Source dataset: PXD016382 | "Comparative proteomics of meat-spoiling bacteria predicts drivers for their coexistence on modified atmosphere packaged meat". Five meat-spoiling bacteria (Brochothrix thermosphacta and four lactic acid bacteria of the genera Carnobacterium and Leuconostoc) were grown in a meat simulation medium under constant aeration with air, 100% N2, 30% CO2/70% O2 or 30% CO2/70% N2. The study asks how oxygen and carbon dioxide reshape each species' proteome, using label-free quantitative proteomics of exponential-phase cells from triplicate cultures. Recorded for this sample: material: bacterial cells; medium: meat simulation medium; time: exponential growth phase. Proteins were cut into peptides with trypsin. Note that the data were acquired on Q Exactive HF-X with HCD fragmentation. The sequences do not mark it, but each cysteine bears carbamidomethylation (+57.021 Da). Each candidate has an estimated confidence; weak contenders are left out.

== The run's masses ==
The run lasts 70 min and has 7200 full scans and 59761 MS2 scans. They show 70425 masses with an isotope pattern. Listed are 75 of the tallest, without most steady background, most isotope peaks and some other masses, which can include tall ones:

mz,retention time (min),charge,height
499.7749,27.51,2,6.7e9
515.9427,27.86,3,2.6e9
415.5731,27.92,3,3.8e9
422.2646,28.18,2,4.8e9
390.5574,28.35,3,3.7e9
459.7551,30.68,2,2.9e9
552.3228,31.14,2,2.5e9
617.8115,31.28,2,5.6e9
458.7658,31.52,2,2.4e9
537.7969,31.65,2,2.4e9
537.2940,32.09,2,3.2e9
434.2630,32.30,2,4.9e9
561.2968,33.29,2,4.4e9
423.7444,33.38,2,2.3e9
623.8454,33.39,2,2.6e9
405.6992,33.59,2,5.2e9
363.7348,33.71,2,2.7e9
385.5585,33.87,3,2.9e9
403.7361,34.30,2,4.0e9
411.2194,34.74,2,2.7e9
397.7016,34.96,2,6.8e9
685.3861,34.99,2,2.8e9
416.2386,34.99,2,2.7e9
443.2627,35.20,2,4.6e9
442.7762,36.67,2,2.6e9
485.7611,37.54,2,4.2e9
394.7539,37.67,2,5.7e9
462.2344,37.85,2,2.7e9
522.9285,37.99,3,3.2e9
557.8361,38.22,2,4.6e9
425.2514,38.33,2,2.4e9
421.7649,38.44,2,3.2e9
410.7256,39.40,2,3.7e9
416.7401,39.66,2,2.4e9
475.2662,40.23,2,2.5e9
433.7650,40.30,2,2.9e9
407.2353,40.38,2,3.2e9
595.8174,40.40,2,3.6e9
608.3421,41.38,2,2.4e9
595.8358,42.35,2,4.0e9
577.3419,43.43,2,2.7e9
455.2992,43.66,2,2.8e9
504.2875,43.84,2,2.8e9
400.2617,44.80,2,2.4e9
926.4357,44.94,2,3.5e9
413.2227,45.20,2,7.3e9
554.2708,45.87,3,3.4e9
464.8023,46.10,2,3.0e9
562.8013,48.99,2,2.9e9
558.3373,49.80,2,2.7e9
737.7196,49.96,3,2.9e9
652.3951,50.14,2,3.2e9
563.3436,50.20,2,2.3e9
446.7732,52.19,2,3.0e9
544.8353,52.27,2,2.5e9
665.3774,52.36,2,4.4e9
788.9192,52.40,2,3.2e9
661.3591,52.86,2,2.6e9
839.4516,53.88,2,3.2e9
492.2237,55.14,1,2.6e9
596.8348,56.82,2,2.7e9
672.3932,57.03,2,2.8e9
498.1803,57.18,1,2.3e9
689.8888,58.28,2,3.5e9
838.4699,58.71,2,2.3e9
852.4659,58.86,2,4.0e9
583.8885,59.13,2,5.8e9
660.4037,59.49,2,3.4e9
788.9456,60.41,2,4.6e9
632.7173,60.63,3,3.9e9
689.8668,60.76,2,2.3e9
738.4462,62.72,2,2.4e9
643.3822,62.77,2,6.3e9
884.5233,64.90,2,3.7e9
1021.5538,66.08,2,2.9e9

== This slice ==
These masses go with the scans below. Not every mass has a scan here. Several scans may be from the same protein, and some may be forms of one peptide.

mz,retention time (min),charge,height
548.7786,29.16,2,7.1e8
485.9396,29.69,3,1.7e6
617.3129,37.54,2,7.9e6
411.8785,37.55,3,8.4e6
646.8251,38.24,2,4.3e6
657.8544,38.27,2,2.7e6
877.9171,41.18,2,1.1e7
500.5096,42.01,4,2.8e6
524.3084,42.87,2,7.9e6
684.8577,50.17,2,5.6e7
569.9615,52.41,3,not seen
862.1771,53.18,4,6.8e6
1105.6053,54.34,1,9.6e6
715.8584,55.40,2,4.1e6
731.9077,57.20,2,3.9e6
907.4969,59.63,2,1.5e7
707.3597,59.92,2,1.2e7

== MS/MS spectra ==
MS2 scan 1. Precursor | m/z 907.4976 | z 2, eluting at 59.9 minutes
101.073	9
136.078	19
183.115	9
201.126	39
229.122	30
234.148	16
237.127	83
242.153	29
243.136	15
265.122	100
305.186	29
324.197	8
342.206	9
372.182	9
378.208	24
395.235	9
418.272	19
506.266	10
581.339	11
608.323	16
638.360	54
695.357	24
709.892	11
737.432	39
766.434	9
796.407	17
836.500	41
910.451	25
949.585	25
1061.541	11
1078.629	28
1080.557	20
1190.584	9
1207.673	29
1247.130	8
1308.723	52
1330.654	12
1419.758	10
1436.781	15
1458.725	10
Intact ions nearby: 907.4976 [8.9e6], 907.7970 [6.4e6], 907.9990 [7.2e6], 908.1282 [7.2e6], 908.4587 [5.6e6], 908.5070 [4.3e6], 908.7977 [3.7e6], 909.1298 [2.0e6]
Potential peptides: {"TYLQTEEIVVGYIASK": "99%"}
What each peak is: 234.148 [y2], 305.186 [y3], 418.272 [y4], 581.339 [y5], 638.360 [y6], 737.432 [y7], 836.500 [y8], 949.585 [y9], 1078.629 [y10], 1207.673 [y11], 1308.723 [y12], 1436.781 [y13], 265.122 [b2], 378.208 [b3], 506.266 [b4], 1419.758 [y13-NH3], 709.892 [y13-H2O++], 766.434 [y14-H2O++], 237.127 [a2], 242.153 [internal LQ], 243.136 [internal EI], 372.182 [internal EEI], 101.073 [immonium Q], 136.078 [immonium Y]
Looks chimeric with: EVLEEWINHIQSYGLNTSGYVNR/3 at m/z 907.80, with 229.122 [b2], 342.206 [b3], 608.323 [y5], 695.357 [y6], 796.407 [y7], 910.451 [y8], 1080.557 [y10], 1330.654 [y12], 1458.725 [y13]

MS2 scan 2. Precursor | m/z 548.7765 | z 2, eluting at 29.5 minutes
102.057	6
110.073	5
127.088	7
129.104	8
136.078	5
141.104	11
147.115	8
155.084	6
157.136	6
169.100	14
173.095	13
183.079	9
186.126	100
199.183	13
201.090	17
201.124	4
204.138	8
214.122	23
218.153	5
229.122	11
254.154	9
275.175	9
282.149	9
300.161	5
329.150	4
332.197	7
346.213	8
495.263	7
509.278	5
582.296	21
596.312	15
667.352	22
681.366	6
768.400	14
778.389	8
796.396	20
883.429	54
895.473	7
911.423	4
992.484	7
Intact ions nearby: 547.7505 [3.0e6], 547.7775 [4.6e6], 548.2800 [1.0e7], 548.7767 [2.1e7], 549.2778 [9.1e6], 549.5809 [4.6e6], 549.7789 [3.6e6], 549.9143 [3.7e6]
Potential peptides: {"NVDSVSYNAK": "99%"}
What each peak is: 147.115 [y1], 218.153 [y2], 332.197 [y3], 495.263 [y4], 582.296 [y5], 681.366 [y6], 768.400 [y7], 883.429 [y8], 214.122 [b2], 329.150 [b3], 129.104 [y1-H2O], 201.124 [y2-NH3], 186.126 [a2], 136.078 [immonium Y]
Looks chimeric with: EAVEASYAAGK/2 at m/z 548.27, with 201.090 [b2], 204.138 [y2], 275.175 [y3], 300.161 [b3], 346.213 [y4], 509.278 [y5], 596.312 [y6], 667.352 [y7], 796.396 [y8]

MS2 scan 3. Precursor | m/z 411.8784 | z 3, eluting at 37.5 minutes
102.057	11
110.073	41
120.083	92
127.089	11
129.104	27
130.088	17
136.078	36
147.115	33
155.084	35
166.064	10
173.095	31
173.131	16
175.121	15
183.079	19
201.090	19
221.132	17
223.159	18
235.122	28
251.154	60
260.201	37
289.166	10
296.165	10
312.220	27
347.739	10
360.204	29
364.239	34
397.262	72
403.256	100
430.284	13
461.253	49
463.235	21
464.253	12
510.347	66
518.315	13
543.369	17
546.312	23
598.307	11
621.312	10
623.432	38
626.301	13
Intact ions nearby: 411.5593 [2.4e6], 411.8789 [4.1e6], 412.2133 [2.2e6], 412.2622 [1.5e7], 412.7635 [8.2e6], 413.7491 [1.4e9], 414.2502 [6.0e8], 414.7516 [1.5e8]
Potential peptides: {"PHIDYFTANR": "99%"}
What each peak is: 175.121 [y1], 289.166 [y2], 360.204 [y3], 461.253 [y4], 235.122 [b2], 463.235 [b4], 626.301 [b5], 598.307 [a5], 110.073 [immonium H], 120.083 [immonium F], 136.078 [immonium Y]

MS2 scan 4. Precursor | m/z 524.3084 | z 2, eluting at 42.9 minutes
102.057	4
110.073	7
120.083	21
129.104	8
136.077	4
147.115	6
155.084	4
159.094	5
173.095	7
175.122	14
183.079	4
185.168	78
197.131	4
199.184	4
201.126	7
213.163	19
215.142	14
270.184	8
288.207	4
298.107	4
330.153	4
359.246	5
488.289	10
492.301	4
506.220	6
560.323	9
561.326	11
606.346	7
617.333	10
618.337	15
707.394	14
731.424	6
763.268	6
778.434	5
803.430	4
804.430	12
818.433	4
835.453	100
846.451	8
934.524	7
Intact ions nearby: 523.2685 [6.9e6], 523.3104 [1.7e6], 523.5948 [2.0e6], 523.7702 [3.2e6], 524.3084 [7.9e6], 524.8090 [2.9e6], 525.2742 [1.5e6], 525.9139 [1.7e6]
Potential peptides: {"LVGATNGFIR": "99%"}
What each peak is: 175.122 [y1], 288.207 [y2], 492.301 [y4], 606.346 [y5], 707.394 [y6], 778.434 [y7], 835.453 [y8], 934.524 [y9], 213.163 [b2], 270.184 [b3], 818.433 [y8-NH3], 185.168 [a2], 155.084 [internal AT-H2O], 173.095 [internal AT], 120.083 [immonium F]

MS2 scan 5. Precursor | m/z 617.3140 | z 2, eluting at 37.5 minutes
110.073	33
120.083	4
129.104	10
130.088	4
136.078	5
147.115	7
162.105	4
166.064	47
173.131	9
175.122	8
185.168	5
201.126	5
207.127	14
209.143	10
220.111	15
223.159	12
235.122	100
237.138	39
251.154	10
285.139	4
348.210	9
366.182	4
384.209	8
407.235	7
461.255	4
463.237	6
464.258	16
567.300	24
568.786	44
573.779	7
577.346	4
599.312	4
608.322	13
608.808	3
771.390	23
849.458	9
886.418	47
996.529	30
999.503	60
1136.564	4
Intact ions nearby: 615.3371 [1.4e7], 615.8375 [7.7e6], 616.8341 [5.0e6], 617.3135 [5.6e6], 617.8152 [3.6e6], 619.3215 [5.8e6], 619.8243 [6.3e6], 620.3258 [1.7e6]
The same neutral mass as scan 3, at another charge and at about the same time. The peaks in common include scan 3's b2, b4, y1 and y4.
Potential peptides: {"PHIDYFTANR": "99%"}
What each peak is: 175.122 [y1], 461.255 [y4], 608.322 [y5], 771.390 [y6], 886.418 [y7], 999.503 [y8], 1136.564 [y9], 568.786 [y9++], 235.122 [b2], 348.210 [b3], 463.237 [b4], 207.127 [a2], 223.159 [internal HI-CO], 251.154 [internal HI], 366.182 [internal HID], 110.073 [immonium H], 120.083 [immonium F], 136.078 [immonium Y]

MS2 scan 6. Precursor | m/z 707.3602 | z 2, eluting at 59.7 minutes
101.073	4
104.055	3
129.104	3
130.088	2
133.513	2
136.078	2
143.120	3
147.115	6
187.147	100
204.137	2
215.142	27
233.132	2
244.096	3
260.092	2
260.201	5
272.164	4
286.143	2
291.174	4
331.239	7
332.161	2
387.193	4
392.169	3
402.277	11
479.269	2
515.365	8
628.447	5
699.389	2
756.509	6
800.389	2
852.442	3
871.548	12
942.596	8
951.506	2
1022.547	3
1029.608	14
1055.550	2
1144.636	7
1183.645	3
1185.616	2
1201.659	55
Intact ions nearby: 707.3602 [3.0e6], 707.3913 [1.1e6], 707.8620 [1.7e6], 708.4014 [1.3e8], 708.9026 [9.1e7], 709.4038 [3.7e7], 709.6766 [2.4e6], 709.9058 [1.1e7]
Potential peptides: {"MPYAVEMIFQGK": "90%"}
What each peak is: 147.115 [y1], 204.137 [y2], 479.269 [y4], 852.442 [y7], 951.506 [y8], 1022.547 [y9], 1185.616 [y10], 392.169 [b3], 129.104 [y1-H2O], 130.088 [y1-NH3], 101.073 [immonium Q], 104.055 [immonium M], 136.078 [immonium Y]

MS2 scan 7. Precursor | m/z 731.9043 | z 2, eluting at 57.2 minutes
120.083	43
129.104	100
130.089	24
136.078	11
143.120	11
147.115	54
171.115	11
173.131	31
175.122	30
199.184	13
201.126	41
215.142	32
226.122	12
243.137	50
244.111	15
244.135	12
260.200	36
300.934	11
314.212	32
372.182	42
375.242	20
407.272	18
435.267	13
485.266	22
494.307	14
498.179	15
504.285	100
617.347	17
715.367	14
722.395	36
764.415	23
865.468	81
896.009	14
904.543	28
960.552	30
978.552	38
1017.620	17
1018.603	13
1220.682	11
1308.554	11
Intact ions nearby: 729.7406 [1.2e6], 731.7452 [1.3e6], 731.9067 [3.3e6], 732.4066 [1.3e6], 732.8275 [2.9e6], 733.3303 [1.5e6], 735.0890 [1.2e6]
Potential peptides: {"LEELITFINQSR": "90%"}
What each peak is: 175.122 [y1], 617.347 [y5], 764.415 [y6], 865.468 [y7], 978.552 [y8], 1220.682 [y10], 243.137 [b2], 372.182 [b3], 485.266 [b4], 215.142 [a2], 120.083 [immonium F]

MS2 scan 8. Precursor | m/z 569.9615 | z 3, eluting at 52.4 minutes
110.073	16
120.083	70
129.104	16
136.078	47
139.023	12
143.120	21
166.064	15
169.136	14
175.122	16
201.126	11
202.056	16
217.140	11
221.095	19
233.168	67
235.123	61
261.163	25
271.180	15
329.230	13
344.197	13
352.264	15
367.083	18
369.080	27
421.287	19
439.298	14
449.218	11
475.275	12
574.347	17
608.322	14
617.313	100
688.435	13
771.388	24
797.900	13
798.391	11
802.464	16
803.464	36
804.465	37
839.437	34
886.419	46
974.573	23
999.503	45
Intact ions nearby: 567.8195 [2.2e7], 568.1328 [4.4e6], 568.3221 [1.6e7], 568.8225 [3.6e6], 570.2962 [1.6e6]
Compared with scan 5, this peptide measures about 474.25 Da heavier. Recurring here: scan 5's y1, y5, y6, y7 and y8.
Potential peptides: {"IFVDPHIDYFTANR": "99%"}
What each peak is: 175.122 [y1], 608.322 [y5], 771.388 [y6], 886.419 [y7], 999.503 [y8], 617.313 [y10++], 797.900 [y13++], 261.163 [b2], 233.168 [a2], 235.123 [internal PH], 449.218 [internal VDPH], 110.073 [immonium H], 120.083 [immonium F], 136.078 [immonium Y]

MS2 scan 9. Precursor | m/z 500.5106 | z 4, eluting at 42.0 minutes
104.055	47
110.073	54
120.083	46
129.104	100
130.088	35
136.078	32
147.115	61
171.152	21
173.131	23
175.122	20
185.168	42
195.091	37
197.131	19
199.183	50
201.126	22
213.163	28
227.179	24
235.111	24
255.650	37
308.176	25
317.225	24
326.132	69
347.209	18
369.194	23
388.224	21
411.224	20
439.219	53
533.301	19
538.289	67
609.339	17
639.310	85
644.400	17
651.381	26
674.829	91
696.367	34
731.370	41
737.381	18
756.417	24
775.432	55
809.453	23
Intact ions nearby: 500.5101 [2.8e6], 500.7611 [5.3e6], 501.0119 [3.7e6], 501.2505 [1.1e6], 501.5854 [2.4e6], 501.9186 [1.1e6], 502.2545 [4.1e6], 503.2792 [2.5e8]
Potential peptides: {"MGHIVLAGCNHIYSEGLK": "99%"}
What each peak is: 147.115 [y1], 317.225 [y3], 533.301 [y5], 696.367 [y6], 809.453 [y7], 639.310 [y11++], 674.829 [y12++], 731.370 [y13++], 326.132 [b3], 439.219 [b4], 538.289 [b5], 129.104 [y1-H2O], 130.088 [y1-NH3], 411.224 [a4], 185.168 [internal IV-CO], 195.091 [internal GH], 213.163 [internal IV], 308.176 [internal GHI], 104.055 [immonium M], 110.073 [immonium H], 136.078 [immonium Y]

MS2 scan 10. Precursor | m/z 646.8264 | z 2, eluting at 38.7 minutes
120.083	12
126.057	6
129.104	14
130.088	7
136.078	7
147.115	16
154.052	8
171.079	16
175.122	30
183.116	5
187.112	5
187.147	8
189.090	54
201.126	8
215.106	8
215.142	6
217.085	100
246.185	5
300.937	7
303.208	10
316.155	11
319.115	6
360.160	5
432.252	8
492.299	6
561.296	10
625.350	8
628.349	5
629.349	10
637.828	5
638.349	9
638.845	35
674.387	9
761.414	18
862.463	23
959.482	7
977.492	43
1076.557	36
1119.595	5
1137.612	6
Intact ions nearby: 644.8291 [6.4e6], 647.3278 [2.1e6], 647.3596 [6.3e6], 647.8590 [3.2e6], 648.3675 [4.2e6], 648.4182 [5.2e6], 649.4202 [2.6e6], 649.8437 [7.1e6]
Potential peptides: {"SEVDTSIEEGVK": "99%"}
What each peak is: 147.115 [y1], 246.185 [y2], 303.208 [y3], 432.252 [y4], 561.296 [y5], 674.387 [y6], 761.414 [y7], 862.463 [y8], 977.492 [y9], 1076.557 [y10], 217.085 [b2], 316.155 [b3], 129.104 [y1-H2O], 130.088 [y1-NH3], 959.482 [y9-H2O], 189.090 [a2], 183.116 [internal SI-H2O], 187.112 [internal VD-CO], 201.126 [internal SI], 215.106 [internal VD]

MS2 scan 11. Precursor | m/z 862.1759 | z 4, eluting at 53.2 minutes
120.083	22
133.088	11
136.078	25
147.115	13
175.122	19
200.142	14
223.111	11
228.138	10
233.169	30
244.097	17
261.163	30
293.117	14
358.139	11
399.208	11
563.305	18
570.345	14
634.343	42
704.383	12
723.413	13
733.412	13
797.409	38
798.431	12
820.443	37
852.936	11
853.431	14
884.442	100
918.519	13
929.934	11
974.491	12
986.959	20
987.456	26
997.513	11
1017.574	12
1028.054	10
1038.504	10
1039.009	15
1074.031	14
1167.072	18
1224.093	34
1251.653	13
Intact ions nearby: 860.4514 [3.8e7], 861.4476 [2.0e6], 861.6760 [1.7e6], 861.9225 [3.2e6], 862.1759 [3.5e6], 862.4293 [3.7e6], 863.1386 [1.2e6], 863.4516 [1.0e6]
Potential peptides: {"IFVDPHIDYFTANRQEEAADNISYAM(ox)QLR with an M+2 precursor": "80%", "IFVDPHIDYFTANRQEEAADN(deam)ISYAM(ox)QLR with an M+1 precursor": "5%"}
The 1 Da shift has two readings: isotope or deamidation.
What each peak is under the best match: 175.122 [y1], 563.305 [y4], 634.343 [y5], 797.409 [y6], 399.208 [y6++], 884.442 [y7], 261.163 [b2], 1038.504 [b17++], 1074.031 [b18++], 1167.072 [b20++], 1224.093 [b21++], 570.345 [y5-CH4SO], 733.412 [y6-CH4SO], 820.443 [y7-CH4SO], 233.169 [a2], 200.142 [internal NI-CO], 228.138 [internal NI], 120.083 [immonium F], 136.078 [immonium Y], 1039.009 [b17++ 13C]

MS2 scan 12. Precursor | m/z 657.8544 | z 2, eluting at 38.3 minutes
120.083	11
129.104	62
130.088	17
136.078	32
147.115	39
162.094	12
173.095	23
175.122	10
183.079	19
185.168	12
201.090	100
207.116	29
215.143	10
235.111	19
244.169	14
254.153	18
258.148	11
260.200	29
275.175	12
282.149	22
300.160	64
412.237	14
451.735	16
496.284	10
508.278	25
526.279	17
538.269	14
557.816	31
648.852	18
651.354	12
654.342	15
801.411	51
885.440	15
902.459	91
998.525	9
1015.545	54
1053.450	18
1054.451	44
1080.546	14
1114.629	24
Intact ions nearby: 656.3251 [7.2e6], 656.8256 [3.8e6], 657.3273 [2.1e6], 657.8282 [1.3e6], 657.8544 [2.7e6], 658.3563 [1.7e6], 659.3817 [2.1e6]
Potential peptides: {"EAVLTFQNHQK": "99%"}
What each peak is: 147.115 [y1], 275.175 [y2], 412.237 [y3], 526.279 [y4], 654.342 [y5], 801.411 [y6], 902.459 [y7], 451.735 [y7++], 1015.545 [y8], 508.278 [y8++], 557.816 [y9++], 201.090 [b2], 300.160 [b3], 129.104 [y1-H2O], 130.088 [y1-NH3], 258.148 [y2-NH3], 885.440 [y7-NH3], 998.525 [y8-NH3], 183.079 [b2-H2O], 282.149 [b3-H2O], 496.284 [b5-H2O], 173.095 [a2], 648.852 [prec-H2O++], 215.143 [internal LT], 120.083 [immonium F]

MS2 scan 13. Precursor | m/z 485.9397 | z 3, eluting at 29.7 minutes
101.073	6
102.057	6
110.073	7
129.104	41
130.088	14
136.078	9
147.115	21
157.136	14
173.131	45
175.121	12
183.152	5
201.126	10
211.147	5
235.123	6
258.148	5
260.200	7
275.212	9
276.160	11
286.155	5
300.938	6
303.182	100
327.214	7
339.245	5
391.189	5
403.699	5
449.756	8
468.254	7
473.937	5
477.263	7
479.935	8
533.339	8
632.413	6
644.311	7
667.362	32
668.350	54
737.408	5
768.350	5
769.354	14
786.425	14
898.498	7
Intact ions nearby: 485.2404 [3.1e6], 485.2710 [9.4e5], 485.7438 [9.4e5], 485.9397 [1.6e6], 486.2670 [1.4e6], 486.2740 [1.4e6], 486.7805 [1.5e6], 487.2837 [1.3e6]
Potential peptides: {"EN(deam)TVKNHVSSVLK": "25%", "ENTVKN(deam)HVSSVLK": "20%", "none of these": "55%"}
The site of the modification is ambiguous.
What each peak is under the best match: 147.115 [y1], 260.200 [y2], 533.339 [y5], 130.088 [y1-NH3], 403.699 [b7-H2O++], 102.057 [a1], 479.935 [prec-H2O+++], 110.073 [immonium H]

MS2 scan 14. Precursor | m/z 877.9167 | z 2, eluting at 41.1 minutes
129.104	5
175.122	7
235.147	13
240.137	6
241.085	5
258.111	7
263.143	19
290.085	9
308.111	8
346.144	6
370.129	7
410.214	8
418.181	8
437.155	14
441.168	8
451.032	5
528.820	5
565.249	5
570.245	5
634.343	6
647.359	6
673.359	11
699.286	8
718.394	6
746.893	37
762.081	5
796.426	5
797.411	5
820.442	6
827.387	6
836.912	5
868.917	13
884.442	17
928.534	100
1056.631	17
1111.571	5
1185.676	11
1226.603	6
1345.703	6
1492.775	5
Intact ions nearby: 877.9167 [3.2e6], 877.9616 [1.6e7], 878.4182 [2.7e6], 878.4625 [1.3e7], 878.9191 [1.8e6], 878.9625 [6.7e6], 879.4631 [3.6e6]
Potential peptides: {"QEEAADNISYAM(ox)QLR": "99%"}
What each peak is: 175.122 [y1], 634.343 [y5], 797.411 [y6], 884.442 [y7], 1111.571 [y9], 1226.603 [y10], 258.111 [b2], 820.442 [y7-CH4SO], 241.085 [b2-NH3], 370.129 [b3-NH3], 441.168 [b4-NH3], 868.917 [prec-H2O++]
Looks chimeric with: YVFCEKPLATTAAGAR/2 at m/z 877.96, with 263.143 [b2], 410.214 [b3], 570.245 [b4], 647.359 [y7], 699.286 [b5], 718.394 [y8], 827.387 [b6], 928.534 [y10], 1056.631 [y11], 1185.676 [y12], 1345.703 [y13], 1492.775 [y14]

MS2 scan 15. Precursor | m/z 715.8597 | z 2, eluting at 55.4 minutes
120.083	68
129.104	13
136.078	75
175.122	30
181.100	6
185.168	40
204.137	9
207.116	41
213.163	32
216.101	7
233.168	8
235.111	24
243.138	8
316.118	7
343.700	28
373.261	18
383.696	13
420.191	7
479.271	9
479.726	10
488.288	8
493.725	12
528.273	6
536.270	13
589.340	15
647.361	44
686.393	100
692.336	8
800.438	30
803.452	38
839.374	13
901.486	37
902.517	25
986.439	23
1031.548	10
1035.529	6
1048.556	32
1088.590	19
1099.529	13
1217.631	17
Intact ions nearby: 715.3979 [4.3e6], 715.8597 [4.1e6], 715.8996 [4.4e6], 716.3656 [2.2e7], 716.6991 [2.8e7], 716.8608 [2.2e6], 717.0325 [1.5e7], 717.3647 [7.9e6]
Potential peptides: unidentified

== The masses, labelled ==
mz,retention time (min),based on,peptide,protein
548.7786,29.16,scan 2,NVDSVSYNAK,ftsX
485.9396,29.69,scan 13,EN(deam)TVKNHVSSVLK (only a guess),"DNA-binding response regulator (A0A1D2KG87), if the peptide is right"
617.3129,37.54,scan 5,PHIDYFTANR,DNA-binding response regulator (A0A1D2KG87)
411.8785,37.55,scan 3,PHIDYFTANR,DNA-binding response regulator (A0A1D2KG87)
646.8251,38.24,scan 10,SEVDTSIEEGVK,DNA-binding response regulator (A0A1D2KG87)
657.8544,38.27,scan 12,EAVLTFQNHQK,DNA-binding response regulator (A0A1D2KG87)
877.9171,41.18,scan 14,QEEAADNISYAM(ox)QLR,DNA-binding response regulator (A0A1D2KG87)
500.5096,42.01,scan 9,MGHIVLAGCNHIYSEGLK,DNA-binding response regulator (A0A1D2KG87)
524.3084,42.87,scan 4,LVGATNGFIR,ftsX
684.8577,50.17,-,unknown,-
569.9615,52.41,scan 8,IFVDPHIDYFTANR,DNA-binding response regulator (A0A1D2KG87)
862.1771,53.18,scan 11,IFVDPHIDYFTANRQEEAADNISYAM(ox)QLR with an M+2 precursor (uncertain),DNA-binding response regulator (A0A1D2KG87)
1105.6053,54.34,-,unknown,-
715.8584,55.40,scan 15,unknown,-
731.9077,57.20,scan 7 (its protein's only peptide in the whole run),LEELITFINQSR,Glycerophosphoryl diester phosphodiesterase (A0A1D2LG44) (rests on one peptide)
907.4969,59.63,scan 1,TYLQTEEIVVGYIASK,DNA-binding response regulator (A0A1D2KG87)
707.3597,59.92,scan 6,MPYAVEMIFQGK,Histidine phosphatase family protein (A0A1D2LHN6)

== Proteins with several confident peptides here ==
- Scans 1, 3, 5, 8, 9, 10, 11, 12 and 14: 8 peptides of DNA-binding response regulator (BTBSAS_60094, A0A1D2KG87). These scans cover residues 1-18, 63-78, 82-93, 117-145 and 195-205 of its 207 residues. Scan 13 may belong here too.
- Scans 2 and 4: 2 peptides of Cell division protein FtsX (ftsX, A0A2X0RF48). These scans cover residues 147-156 and 207-216 of its 296 residues.